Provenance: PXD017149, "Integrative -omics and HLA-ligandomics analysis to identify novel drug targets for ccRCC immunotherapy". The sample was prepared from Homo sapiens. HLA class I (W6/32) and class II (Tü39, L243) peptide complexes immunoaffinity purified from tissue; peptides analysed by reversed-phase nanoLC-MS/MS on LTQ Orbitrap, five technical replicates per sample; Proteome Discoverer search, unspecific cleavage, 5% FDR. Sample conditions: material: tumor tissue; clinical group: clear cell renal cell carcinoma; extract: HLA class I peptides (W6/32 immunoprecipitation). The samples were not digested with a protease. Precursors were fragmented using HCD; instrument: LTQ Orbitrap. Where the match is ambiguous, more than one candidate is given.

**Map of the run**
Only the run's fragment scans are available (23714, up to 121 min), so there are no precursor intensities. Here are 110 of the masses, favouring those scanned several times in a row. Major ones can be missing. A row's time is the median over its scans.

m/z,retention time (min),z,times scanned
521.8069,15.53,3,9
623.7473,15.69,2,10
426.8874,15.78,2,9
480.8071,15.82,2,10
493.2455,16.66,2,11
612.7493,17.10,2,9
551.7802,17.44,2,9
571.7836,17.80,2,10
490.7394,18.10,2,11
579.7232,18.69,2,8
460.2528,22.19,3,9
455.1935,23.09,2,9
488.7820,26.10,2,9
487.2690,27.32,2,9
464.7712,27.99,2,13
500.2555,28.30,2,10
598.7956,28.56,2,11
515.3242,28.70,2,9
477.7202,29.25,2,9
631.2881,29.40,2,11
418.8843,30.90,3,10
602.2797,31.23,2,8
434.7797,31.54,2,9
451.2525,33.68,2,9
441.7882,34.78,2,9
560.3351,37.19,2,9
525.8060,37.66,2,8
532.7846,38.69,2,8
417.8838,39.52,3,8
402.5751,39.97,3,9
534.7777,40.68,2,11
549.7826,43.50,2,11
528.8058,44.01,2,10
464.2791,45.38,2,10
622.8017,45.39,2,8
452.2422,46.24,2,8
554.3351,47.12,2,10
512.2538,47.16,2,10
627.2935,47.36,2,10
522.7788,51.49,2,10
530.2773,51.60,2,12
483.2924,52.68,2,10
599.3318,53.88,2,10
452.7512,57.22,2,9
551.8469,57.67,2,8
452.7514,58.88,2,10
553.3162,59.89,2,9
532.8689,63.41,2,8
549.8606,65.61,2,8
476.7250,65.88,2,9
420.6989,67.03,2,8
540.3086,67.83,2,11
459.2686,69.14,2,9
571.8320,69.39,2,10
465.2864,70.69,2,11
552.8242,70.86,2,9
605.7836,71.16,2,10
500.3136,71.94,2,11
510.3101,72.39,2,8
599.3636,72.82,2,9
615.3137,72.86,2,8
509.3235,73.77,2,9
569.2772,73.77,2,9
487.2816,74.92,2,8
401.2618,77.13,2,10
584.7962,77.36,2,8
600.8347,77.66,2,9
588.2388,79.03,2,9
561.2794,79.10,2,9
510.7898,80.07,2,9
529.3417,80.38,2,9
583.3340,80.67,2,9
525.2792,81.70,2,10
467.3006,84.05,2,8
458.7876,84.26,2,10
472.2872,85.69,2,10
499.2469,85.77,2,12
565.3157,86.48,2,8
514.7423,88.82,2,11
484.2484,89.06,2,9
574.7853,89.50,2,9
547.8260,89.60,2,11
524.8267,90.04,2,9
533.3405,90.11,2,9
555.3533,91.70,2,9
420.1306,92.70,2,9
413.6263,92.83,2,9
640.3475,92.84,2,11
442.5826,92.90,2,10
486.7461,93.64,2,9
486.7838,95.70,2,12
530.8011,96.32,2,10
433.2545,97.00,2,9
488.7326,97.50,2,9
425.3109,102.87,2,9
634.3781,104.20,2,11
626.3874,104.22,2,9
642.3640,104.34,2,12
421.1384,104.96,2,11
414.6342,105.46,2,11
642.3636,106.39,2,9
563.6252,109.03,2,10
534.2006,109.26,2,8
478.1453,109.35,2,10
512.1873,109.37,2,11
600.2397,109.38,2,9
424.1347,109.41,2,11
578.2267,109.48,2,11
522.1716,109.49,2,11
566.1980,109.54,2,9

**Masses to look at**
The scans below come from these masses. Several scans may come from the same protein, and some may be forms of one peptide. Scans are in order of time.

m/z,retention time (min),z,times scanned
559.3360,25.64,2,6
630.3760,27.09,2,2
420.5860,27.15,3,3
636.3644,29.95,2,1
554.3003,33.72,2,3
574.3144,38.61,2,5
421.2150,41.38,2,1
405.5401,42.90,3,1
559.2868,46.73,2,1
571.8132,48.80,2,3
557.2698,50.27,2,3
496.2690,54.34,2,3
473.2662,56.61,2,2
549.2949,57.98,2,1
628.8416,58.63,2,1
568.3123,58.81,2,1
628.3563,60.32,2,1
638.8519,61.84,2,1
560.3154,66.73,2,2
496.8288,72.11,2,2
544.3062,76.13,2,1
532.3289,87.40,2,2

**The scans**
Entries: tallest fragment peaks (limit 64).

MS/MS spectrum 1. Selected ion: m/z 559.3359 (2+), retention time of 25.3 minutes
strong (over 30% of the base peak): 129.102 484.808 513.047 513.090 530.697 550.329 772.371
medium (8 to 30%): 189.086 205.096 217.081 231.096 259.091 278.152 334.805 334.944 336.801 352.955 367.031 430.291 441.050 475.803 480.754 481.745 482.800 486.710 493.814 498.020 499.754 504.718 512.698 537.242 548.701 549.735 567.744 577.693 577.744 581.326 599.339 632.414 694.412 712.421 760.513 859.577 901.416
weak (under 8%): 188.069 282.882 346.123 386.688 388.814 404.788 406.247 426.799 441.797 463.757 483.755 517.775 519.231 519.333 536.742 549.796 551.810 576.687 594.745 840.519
Assignments: 550.329 -> precursor-18^2, 484.808 -> b8^2, 278.152 -> y2, 475.803 -> b8-18^2, 259.091 -> b2, 632.414 -> y5, 712.421 -> b6, 581.326 -> b5-18, 430.291 -> y7^2, 760.513 -> y6, 694.412 -> b6-18, 859.577 -> y7, 599.339 -> b5, 231.096 -> a2, 840.519 -> b7, 406.247 -> y3, 519.333 -> y4
Putative peptide: EEVKLIKKM (prob. 99%)
From: Ferritin light chain (FTL, P02792)

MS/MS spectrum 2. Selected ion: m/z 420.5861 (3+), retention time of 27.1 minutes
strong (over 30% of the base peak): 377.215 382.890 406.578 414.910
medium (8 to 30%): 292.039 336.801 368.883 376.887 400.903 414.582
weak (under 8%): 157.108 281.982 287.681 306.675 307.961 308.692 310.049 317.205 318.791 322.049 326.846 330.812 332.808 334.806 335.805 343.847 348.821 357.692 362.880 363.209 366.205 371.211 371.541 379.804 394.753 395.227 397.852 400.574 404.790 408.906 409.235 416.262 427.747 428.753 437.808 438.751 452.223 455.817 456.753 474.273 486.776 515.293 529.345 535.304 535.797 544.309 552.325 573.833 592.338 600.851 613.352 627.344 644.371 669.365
Assignments: 414.910 -> precursor-17^3, 414.582 -> precursor-18^3, 529.345 -> y4, 308.692 -> b4^2, 644.371 -> y5, 357.692 -> b5-17^2, 366.205 -> b5^2, 552.325 -> y8^2, 474.273 -> y7^2, 627.344 -> y5-17, 157.108 -> b2^2, 486.776 -> b7^2
Putative peptide: RRFRDQIRL (prob. 99%)
From: Basement membrane-specific heparan sulfate proteoglycan core protein (HSPG2, P98160)

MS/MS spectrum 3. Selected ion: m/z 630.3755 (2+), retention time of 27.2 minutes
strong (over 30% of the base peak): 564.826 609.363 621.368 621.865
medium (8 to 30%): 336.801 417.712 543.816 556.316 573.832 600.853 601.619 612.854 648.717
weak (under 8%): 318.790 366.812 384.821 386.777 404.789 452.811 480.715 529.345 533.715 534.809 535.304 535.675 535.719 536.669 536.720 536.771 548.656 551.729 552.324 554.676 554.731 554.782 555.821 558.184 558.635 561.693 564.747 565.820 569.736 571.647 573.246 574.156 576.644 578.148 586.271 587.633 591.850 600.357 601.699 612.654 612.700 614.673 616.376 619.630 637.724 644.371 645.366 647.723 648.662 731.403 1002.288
The same neutral mass as scan 2, at another charge and at about the same time. Recurring here: that scan's y4, y5 and y8^2.
Assignments: 621.865 -> precursor-17^2, 621.368 -> precursor-18^2, 564.826 -> b8^2, 543.816 -> y8-17^2, 556.316 -> b8-17^2, 555.821 -> b8-18^2, 529.345 -> y4, 644.371 -> y5, 616.376 -> b4, 552.324 -> y8^2, 731.403 -> b5
Putative peptide: RRFRDQIRL (prob. 90%)
From: Basement membrane-specific heparan sulfate proteoglycan core protein (HSPG2, P98160)

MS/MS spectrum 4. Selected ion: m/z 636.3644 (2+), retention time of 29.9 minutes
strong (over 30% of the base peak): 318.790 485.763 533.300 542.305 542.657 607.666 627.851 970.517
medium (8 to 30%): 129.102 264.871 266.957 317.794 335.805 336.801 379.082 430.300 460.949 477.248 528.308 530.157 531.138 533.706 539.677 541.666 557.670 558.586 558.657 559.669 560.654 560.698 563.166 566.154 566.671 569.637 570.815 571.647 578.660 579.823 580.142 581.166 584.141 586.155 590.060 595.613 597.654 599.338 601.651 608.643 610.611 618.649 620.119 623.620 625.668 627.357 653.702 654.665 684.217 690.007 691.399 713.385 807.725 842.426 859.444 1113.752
Assignments: 542.305 -> b8^2, 485.763 -> b7^2, 533.300 -> b8-18^2, 970.517 -> b7, 627.851 -> precursor-17^2, 570.815 -> b9^2, 842.426 -> b6, 627.357 -> precursor-18^2, 599.338 -> b4, 477.248 -> b7-17^2, 430.300 -> y4, 713.385 -> b5
Putative peptide: KRWQNEKLGL (prob. 99%)
From: B-cell antigen receptor complex-associated protein alpha chain (CD79A, P11912)

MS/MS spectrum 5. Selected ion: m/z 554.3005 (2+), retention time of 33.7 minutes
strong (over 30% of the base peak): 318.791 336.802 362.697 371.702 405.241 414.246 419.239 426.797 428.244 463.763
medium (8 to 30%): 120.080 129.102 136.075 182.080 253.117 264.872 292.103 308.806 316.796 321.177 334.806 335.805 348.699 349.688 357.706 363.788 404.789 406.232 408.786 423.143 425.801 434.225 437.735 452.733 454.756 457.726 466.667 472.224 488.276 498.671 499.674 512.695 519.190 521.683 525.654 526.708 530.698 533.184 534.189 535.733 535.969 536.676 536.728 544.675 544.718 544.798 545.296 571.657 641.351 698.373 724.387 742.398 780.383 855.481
Assignments: 371.702 -> b6^2, 463.763 -> b8^2, 362.697 -> b6-18^2, 419.239 -> b7-18^2, 428.244 -> b7^2, 545.296 -> precursor-18^2, 742.398 -> b6, 641.351 -> b5, 321.177 -> b5^2, 136.075 -> immonium Y, 454.756 -> b8-18^2, 253.117 -> y2, 724.387 -> b6-18, 182.080 -> y1, 855.481 -> b7
Putative peptide: ARIYHTIAY (prob. 95%)
From: Microsomal glutathione S-transferase 1 (MGST1, P10620)

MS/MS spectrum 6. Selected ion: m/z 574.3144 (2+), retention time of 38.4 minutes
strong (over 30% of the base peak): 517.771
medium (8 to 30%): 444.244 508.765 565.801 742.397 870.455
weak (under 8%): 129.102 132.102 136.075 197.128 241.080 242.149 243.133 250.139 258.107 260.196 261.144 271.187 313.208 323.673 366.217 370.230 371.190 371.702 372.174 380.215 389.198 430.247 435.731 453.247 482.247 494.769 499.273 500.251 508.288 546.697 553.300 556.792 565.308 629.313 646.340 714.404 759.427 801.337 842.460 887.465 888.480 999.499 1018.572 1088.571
Assignments: 508.765 -> b8^2, 565.801 -> precursor-17^2, 444.244 -> b7^2, 742.397 -> b6-17, 870.455 -> b7-17, 243.133 -> y2-18, 629.313 -> b5-17, 565.308 -> precursor-18^2, 371.190 -> y3-18, 435.731 -> b7-17^2, 380.215 -> b6^2, 500.251 -> b8-17^2, 132.102 -> y1, 999.499 -> b8-17, 258.107 -> internal QE, 313.208 -> b2, 499.273 -> b4, 389.198 -> y3, 482.247 -> b4-17, 759.427 -> b6, 261.144 -> y2, 372.174 -> y3-17, 371.702 -> b6-17^2, 250.139 -> b4^2, 323.673 -> b5^2, 242.149 -> internal IQ, 646.340 -> b5, 370.230 -> b3
Putative peptide: RRGEFIQEI (prob. 99%)
From: 2'-5'-oligoadenylate synthase 1 (OAS1, P00973)

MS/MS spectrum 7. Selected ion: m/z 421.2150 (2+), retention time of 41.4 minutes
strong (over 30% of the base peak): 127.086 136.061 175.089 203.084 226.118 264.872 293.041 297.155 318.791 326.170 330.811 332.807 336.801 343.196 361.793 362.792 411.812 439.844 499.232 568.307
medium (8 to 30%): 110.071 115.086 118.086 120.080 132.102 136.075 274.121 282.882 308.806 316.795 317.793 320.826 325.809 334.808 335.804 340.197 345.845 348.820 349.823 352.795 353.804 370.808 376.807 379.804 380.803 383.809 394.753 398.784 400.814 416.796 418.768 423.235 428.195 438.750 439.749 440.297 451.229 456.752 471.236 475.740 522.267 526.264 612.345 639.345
Assignments: 343.196 -> y3, 226.118 -> internal APG, 175.089 -> a2, 203.084 -> b2, 499.232 -> b6, 568.307 -> y6, 326.170 -> y3-17, 297.155 -> internal APQ, 451.229 -> internal PGAPQ, 118.086 -> y1, 428.195 -> b5, 639.345 -> y7, 274.121 -> b3, 471.236 -> a6
Putative peptide: AMAPGAPQV (prob. 99%)
From: Basement membrane-specific heparan sulfate proteoglycan core protein (HSPG2, P98160)

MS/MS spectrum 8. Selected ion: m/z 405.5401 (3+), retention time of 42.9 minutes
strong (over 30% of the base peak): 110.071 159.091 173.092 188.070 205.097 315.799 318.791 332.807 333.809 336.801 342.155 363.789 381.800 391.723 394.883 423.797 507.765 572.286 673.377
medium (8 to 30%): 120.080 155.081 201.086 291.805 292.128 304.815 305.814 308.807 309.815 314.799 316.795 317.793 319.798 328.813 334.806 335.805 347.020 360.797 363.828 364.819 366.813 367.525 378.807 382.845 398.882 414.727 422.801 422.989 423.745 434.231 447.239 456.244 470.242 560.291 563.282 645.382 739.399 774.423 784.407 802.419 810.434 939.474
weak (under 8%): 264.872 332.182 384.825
Assignments: 173.092 -> a2, 507.765 -> y7^2, 110.071 -> immonium H, 342.155 -> y2, 159.091 -> immonium W, 572.286 -> y8^2, 205.097 -> y1, 120.080 -> immonium F, 201.086 -> b2, 563.282 -> y8-18^2, 560.291 -> internal FQRQ, 434.231 -> y6^2, 739.399 -> y5
Putative peptide: AEFQRQLHW (prob. 99%)
From: Aryl hydrocarbon receptor (AHR, P35869)

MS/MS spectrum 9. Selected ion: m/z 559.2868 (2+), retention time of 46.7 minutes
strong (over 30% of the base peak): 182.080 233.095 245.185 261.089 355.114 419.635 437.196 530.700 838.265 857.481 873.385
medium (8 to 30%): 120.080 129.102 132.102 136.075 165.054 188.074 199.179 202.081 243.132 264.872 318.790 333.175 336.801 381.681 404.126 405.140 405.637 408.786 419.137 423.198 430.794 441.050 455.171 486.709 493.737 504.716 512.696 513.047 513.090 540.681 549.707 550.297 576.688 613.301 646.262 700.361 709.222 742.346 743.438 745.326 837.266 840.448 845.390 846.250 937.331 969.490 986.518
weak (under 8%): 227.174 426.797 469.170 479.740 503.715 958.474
Assignments: 873.385 -> b7, 857.481 -> y7, 437.196 -> b7^2, 233.095 -> a2, 261.089 -> b2, 245.185 -> y2, 986.518 -> y8, 132.102 -> y1, 745.326 -> b6, 743.438 -> y6, 493.737 -> b8^2, 646.262 -> b5, 845.390 -> a7, 840.448 -> y7-17, 969.490 -> y8-17, 227.174 -> y2-18
Putative peptide: MENDRVQLL (prob. 99%)
From: Guanylate-binding protein 1 (GBP1, P32455)

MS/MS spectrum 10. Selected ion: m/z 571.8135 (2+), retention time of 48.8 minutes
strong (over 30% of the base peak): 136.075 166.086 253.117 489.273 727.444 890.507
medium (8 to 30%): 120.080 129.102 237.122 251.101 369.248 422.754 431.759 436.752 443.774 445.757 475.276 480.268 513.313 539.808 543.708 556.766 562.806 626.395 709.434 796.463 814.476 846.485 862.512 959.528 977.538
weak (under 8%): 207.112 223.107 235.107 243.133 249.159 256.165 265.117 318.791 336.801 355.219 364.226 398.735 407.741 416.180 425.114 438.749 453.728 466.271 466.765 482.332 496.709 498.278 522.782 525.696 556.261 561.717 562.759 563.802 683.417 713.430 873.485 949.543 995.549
Assignments: 253.117 -> y2, 890.507 -> b7, 136.075 -> immonium Y, 166.086 -> y1, 727.444 -> b6, 489.273 -> b8^2, 862.512 -> a7, 120.080 -> immonium F, 977.538 -> b8, 562.806 -> precursor-18^2, 709.434 -> b6-18, 445.757 -> b7^2, 251.101 -> internal YS, 959.528 -> b8-18, 626.395 -> b5, 513.313 -> b4, 436.752 -> b7-18^2, 237.122 -> internal TY-28, 480.268 -> b8-18^2, 235.107 -> y2-18, 416.180 -> y3, 873.485 -> b7-17, 364.226 -> b6^2, 265.117 -> internal TY, 223.107 -> internal YS-28, 949.543 -> a8, 355.219 -> b6-18^2
Putative peptide: KRLDLTYSF (prob. 99%)
From: Basement membrane-specific heparan sulfate proteoglycan core protein (HSPG2, P98160)

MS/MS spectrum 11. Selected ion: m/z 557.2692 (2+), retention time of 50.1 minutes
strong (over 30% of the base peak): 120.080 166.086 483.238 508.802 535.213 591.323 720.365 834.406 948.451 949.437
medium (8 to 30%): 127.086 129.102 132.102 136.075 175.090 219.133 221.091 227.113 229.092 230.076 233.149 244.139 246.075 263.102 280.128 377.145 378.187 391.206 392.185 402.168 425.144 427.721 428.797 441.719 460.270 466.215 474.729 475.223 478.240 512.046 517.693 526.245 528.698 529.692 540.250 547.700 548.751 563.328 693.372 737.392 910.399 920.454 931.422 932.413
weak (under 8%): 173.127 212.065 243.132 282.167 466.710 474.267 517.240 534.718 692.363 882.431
Assignments: 720.365 -> b6, 120.080 -> immonium F, 834.406 -> b7, 591.323 -> b5, 948.451 -> b8, 166.086 -> y1, 478.240 -> b4, 931.422 -> b8-17, 563.328 -> a5, 244.139 -> b2, 280.128 -> y2, 466.215 -> b8-17^2, 548.751 -> precursor-17^2, 263.102 -> y2-17, 227.113 -> b2-17, 229.092 -> internal NN, 920.454 -> a8, 377.145 -> y3-17, 474.729 -> b8^2, 391.206 -> b3, 243.132 -> internal LE
Putative peptide: SRFSLENNF (prob. 99%)
From: Signal transducer and activator of transcription 1-alpha/beta (STAT1, P42224)

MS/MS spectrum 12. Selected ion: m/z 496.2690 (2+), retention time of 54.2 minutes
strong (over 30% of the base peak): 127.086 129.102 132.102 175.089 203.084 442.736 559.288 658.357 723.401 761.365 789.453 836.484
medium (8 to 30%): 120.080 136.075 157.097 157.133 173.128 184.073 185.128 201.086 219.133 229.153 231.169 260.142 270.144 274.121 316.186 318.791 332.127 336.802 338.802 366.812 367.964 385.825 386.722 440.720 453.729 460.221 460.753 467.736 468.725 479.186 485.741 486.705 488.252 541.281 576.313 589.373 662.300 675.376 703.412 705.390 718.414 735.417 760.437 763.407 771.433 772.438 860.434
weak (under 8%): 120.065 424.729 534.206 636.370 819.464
Assignments: 175.089 -> a2, 789.453 -> y7, 203.084 -> b2, 132.102 -> y1, 761.365 -> b7, 589.373 -> y5, 460.221 -> internal AEMK, 860.434 -> b8, 718.414 -> y6, 231.169 -> y2, 488.252 -> internal EMKV, 771.433 -> y7-18, 274.121 -> b3, 662.300 -> b6, 332.127 -> internal MAE, 460.753 -> y8^2, 534.206 -> b5
Putative peptide: AMAEMKVVL (prob. 99%)
From: Cytochrome P450 4F12 (CYP4F12, Q9HCS2) (or a close relative)

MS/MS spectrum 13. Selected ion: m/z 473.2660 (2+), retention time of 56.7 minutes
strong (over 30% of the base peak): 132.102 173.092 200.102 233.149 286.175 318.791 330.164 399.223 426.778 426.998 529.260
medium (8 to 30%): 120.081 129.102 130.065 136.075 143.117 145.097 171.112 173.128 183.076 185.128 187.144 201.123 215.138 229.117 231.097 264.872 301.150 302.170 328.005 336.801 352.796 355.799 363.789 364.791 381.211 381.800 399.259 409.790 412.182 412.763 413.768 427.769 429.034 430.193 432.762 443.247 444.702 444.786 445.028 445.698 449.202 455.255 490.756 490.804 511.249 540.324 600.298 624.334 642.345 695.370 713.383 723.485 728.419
Assignments: 233.149 -> y2, 132.102 -> y1, 200.102 -> b2, 330.164 -> internal TEV, 286.175 -> y3-18, 529.260 -> b5, 183.076 -> b2-17, 642.345 -> b6, 728.419 -> y7-18, 511.249 -> b5-18, 399.259 -> y4-18, 215.138 -> y2-18, 443.247 -> internal TEVI, 430.193 -> b4, 624.334 -> b6-18, 695.370 -> b7-18, 713.383 -> b7, 301.150 -> b3, 412.182 -> b4-18
Putative peptide: AQTEVIATL (prob. 99%)
From: C-X-C motif chemokine 2 (CXCL2, P19875) (or a close relative)

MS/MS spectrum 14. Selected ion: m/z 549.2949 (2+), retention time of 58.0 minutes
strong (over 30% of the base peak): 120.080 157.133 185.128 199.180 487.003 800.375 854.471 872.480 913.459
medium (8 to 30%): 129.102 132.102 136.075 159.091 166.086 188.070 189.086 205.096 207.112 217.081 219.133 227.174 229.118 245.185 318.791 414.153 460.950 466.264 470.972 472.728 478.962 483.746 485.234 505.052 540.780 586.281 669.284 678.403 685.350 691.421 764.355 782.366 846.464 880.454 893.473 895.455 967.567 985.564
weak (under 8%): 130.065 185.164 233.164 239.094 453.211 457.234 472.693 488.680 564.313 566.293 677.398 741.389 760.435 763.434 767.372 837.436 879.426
Assignments: 157.133 -> a2, 913.459 -> y8, 800.375 -> y7, 185.128 -> b2, 132.102 -> y1, 685.350 -> y6, 782.366 -> y7-18, 586.281 -> y5, 485.234 -> y4, 483.746 -> b9^2, 540.780 -> precursor-17^2, 895.455 -> y8-18, 837.436 -> b8, 453.211 -> internal DVTH, 457.234 -> y8^2
Putative peptide: ALLDVTHSEL (prob. 99%)
From: Laminin subunit alpha-5 (LAMA5, O15230)

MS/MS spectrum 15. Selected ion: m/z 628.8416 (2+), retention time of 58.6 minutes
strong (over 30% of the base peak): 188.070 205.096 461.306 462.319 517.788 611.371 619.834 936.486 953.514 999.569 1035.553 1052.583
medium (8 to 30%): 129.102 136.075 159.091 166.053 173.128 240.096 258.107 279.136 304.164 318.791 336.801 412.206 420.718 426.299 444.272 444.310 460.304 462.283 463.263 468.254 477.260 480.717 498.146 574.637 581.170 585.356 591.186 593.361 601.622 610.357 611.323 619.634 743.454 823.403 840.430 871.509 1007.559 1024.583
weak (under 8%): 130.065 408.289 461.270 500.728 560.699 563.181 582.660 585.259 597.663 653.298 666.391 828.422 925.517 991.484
Assignments: 619.834 -> precursor-18^2, 936.486 -> b8-17, 205.096 -> y1, 1052.583 -> b9, 1035.553 -> b9-17, 953.514 -> b8, 999.569 -> y8, 517.788 -> b9-18^2, 304.164 -> y2, 477.260 -> b8^2, 823.403 -> b7-17, 468.254 -> b8-18^2, 420.718 -> b7^2, 1024.583 -> a9, 159.091 -> immonium W, 258.107 -> b2, 240.096 -> b2-18, 840.430 -> b7, 743.454 -> y6, 871.509 -> y7, 412.206 -> b7-17^2, 925.517 -> a8, 653.298 -> b5-17
Putative peptide: QEQQRLGLVW (prob. 99%)
From: Laminin subunit alpha-5 (LAMA5, O15230)

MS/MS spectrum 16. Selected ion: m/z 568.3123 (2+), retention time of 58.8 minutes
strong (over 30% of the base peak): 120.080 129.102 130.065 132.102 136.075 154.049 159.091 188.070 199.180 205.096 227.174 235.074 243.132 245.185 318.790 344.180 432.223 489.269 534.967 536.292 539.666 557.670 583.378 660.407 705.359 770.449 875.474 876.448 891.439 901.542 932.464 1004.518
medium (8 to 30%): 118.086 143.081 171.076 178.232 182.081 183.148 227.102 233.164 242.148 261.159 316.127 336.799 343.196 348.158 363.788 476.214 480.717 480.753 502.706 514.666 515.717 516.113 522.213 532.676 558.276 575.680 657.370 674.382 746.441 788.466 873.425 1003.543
Assignments: 235.074 -> b2, 891.439 -> b7, 132.102 -> y1, 901.542 -> y7, 159.091 -> immonium W, 245.185 -> y2, 227.174 -> y2-18, 1004.518 -> b8, 705.359 -> b6, 770.449 -> y6-18, 344.180 -> b6-18^2, 660.407 -> y5, 348.158 -> b3, 873.425 -> b7-18, 788.466 -> y6, 171.076 -> b2-64, 476.214 -> b4
Putative peptide: SM(+15.99)LQKTWLL (prob. 99%)
From: RNA polymerase II-associated protein 1 (RPAP1, Q9BWH6)

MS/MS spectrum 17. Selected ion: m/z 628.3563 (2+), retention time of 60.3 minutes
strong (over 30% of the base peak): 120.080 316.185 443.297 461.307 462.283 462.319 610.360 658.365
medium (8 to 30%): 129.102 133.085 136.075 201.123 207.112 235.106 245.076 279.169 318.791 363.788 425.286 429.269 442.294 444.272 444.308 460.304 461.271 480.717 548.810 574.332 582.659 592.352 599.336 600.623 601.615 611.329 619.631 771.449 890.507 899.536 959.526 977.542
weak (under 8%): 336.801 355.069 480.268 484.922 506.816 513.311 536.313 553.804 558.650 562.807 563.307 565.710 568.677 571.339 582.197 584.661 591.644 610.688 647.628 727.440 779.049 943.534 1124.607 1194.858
Relative to scan 10, the neutral mass is about 113.09 Da heavier. The peaks in common include scan 10's b4, b6, b7 and b8. Shifted by that mass: that scan's y1 to 279.169 (y2 here).
Assignments: 120.080 -> immonium F, 136.075 -> immonium Y, 977.542 -> b8, 959.526 -> b8-18, 279.169 -> y2, 890.507 -> b7, 1124.607 -> b9, 513.311 -> b4, 480.268 -> b8-18^2, 563.307 -> b9^2 13C, 553.804 -> b9-18^2, 727.440 -> b6, 562.807 -> b9^2
Putative peptide: KRLDLTYSFL (prob. 99%)
From: Basement membrane-specific heparan sulfate proteoglycan core protein (HSPG2, P98160)

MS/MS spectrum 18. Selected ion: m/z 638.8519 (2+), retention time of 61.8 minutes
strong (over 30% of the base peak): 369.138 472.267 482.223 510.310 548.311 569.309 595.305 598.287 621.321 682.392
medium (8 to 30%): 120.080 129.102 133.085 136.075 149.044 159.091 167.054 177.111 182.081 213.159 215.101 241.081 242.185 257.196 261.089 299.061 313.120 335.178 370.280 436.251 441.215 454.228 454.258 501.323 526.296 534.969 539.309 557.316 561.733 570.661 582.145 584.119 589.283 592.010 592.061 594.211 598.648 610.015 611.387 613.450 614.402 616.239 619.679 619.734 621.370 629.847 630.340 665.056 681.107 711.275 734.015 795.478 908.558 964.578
Assignments: 369.138 -> b3, 482.223 -> b4, 548.311 -> b9^2, 595.305 -> b5, 682.392 -> y5, 569.309 -> y4, 441.215 -> y3, 795.478 -> y6, 136.075 -> immonium Y, 313.120 -> y2, 182.081 -> y1, 964.578 -> b8, 539.309 -> b9-18^2, 908.558 -> y7, 630.340 -> precursor-17^2, 454.228 -> a4, 241.081 -> b2, 370.280 -> internal LKK, 501.323 -> internal LKKM, 629.847 -> precursor-18^2, 257.196 -> internal KK, 242.185 -> internal LK
Putative peptide: (-17.03)-QEQLLLKKMY (prob. 99%)
From: Signal transducer and activator of transcription 1-alpha/beta (STAT1, P42224)

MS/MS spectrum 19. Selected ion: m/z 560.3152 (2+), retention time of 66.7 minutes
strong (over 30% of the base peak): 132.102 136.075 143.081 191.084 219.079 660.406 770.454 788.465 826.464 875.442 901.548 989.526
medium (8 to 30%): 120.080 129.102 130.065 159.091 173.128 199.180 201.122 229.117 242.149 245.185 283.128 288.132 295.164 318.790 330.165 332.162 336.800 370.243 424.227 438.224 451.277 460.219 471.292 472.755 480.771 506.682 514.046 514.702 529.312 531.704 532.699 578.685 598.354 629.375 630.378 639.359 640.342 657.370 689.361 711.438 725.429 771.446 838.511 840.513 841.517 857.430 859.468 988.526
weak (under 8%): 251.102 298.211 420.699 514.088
Compared with scan 16, this peptide measures about 15.99 Da lighter. The peaks in common include scan 16's y1, y2, y5, y6 and y7. Shifted by that mass: that scan's b2 to 219.079, b3 to 332.162, b4 to 460.219, b6 to 689.361, b7 to 875.442.
Assignments: 191.084 -> a2, 219.079 -> b2, 132.102 -> y1, 901.548 -> y7, 875.442 -> b7, 660.406 -> y5, 770.454 -> y6-18, 788.465 -> y6, 245.185 -> y2, 857.430 -> b7-18, 988.526 -> b8, 451.277 -> y7^2, 242.149 -> internal LQ, 529.312 -> internal KTWL, 689.361 -> b6, 332.162 -> b3, 159.091 -> immonium W, 370.243 -> internal LQK, 460.219 -> b4, 288.132 -> internal TW, 471.292 -> internal LQKT, 438.224 -> b7^2
Putative peptide: SMLQKTWLL (prob. 99%)
From: RNA polymerase II-associated protein 1 (RPAP1, Q9BWH6)

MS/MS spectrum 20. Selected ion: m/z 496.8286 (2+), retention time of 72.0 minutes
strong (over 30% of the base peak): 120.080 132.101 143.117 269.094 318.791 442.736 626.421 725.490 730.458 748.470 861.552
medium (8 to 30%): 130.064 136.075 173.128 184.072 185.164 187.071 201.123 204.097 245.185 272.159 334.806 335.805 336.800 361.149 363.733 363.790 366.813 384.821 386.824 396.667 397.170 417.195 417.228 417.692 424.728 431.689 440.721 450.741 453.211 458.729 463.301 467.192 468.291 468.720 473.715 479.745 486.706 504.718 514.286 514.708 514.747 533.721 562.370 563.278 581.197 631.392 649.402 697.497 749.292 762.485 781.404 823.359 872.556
Assignments: 730.458 -> b7-18, 132.101 -> y1, 748.470 -> b7, 861.552 -> b8, 649.402 -> b6, 245.185 -> y2, 562.370 -> b5, 631.392 -> b6-18, 463.301 -> b4, 185.164 -> a2, 762.485 -> y7-18
Putative peptide: VLLHVSVLL (prob. 99%)
From: Probable palmitoyltransferase ZDHHC24 (ZDHHC24, Q6UX98)

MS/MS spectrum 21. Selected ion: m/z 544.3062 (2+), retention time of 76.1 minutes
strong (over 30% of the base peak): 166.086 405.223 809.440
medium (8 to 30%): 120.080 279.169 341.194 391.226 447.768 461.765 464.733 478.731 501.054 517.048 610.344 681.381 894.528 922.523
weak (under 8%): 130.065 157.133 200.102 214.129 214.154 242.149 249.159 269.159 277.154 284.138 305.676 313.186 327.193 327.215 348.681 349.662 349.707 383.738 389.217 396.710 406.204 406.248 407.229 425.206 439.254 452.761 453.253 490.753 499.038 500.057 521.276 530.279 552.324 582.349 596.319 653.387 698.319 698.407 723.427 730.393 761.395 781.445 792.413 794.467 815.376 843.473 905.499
Assignments: 809.440 -> b7, 405.223 -> b7^2, 166.086 -> y1, 279.169 -> y2, 922.523 -> b8, 681.381 -> b6, 610.344 -> b5, 461.765 -> b8^2, 341.194 -> b6^2, 120.080 -> immonium F, 894.528 -> a8, 200.102 -> internal AQ, 781.445 -> a7, 653.387 -> a6, 905.499 -> b8-17, 396.710 -> b7-17^2, 389.217 -> y3-18, 327.215 -> b3, 453.253 -> b8-17^2, 582.349 -> a5, 284.138 -> internal PW, 214.129 -> b2, 242.149 -> internal QL, 214.154 -> internal QL-28, 452.761 -> b8-18^2, 596.319 -> internal PWAQL, 792.413 -> b7-17, 407.229 -> y3, 313.186 -> internal AQL, 761.395 -> y6, 305.676 -> b5^2
Putative peptide: GRLPWAQLF (prob. 99%)
From: Glutathione hydrolase 5 proenzyme (GGT5, P36269)

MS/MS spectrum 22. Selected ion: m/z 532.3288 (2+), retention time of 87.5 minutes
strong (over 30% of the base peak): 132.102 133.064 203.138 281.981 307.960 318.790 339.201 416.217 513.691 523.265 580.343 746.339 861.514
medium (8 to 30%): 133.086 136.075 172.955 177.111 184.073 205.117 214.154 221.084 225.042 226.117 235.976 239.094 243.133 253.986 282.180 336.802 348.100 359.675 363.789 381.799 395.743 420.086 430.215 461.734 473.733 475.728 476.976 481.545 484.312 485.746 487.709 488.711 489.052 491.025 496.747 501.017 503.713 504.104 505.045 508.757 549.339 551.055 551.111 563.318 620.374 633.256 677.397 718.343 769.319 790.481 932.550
Assignments: 580.343 -> b6, 203.138 -> y2, 132.102 -> y1, 861.514 -> b9, 484.312 -> y5, 226.117 -> b3, 677.397 -> b7, 932.550 -> b10, 563.318 -> b6-17
Putative peptide: PGAQLLPALAL (prob. 45%); PQIQLPLLAA (prob. 25%); QLPQLPLAAL (prob. 10%)
More than one peptide fits the precursor and some of the fragments.

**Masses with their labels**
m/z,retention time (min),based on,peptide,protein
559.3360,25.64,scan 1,EEVKLIKKM,FTL
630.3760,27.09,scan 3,RRFRDQIRL,HSPG2
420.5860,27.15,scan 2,RRFRDQIRL,HSPG2
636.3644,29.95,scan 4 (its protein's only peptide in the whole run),KRWQNEKLGL,CD79A (rests on one peptide)
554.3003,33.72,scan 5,ARIYHTIAY,MGST1
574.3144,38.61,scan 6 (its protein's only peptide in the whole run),RRGEFIQEI,OAS1 (rests on one peptide)
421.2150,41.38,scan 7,AMAPGAPQV,HSPG2
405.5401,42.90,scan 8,AEFQRQLHW,AHR
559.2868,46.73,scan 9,MENDRVQLL,GBP1
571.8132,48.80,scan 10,KRLDLTYSF,HSPG2
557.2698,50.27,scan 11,SRFSLENNF,STAT1
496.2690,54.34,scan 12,AMAEMKVVL,CYP4F12 (or a close relative)
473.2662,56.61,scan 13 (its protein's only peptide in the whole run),AQTEVIATL,CXCL2 (or a close relative) (rests on one peptide)
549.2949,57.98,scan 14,ALLDVTHSEL,LAMA5
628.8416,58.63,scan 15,QEQQRLGLVW,LAMA5
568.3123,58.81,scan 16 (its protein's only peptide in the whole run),SM(+15.99)LQKTWLL,RPAP1 (rests on one peptide)
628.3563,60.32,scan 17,KRLDLTYSFL,HSPG2
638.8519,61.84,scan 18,(-17.03)-QEQLLLKKMY,STAT1
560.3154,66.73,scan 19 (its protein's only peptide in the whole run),SMLQKTWLL,RPAP1 (rests on one peptide)
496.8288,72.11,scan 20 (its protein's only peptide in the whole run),VLLHVSVLL,ZDHHC24 (rests on one peptide)
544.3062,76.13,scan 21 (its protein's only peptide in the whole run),GRLPWAQLF,GGT5 (rests on one peptide)
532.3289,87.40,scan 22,PGAQLLPALAL (only a guess),-

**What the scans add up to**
- Scans 2, 3, 7, 10 and 17: 4 peptides of Basement membrane-specific heparan sulfate proteoglycan core protein (HSPG2, P98160). These scans cover residues 534-542, 3206-3214 and 4085-4094 of its 4391 residues.
- Scans 11 and 18: 2 peptides of Signal transducer and activator of transcription 1-alpha/beta (STAT1, P42224). These scans cover residues 69-77 and 194-203 of its 750 residues.
- Scans 14 and 15: 2 peptides of Laminin subunit alpha-5 (LAMA5, O15230). These scans cover residues 1350-1359 and 2578-2587 of its 3695 residues.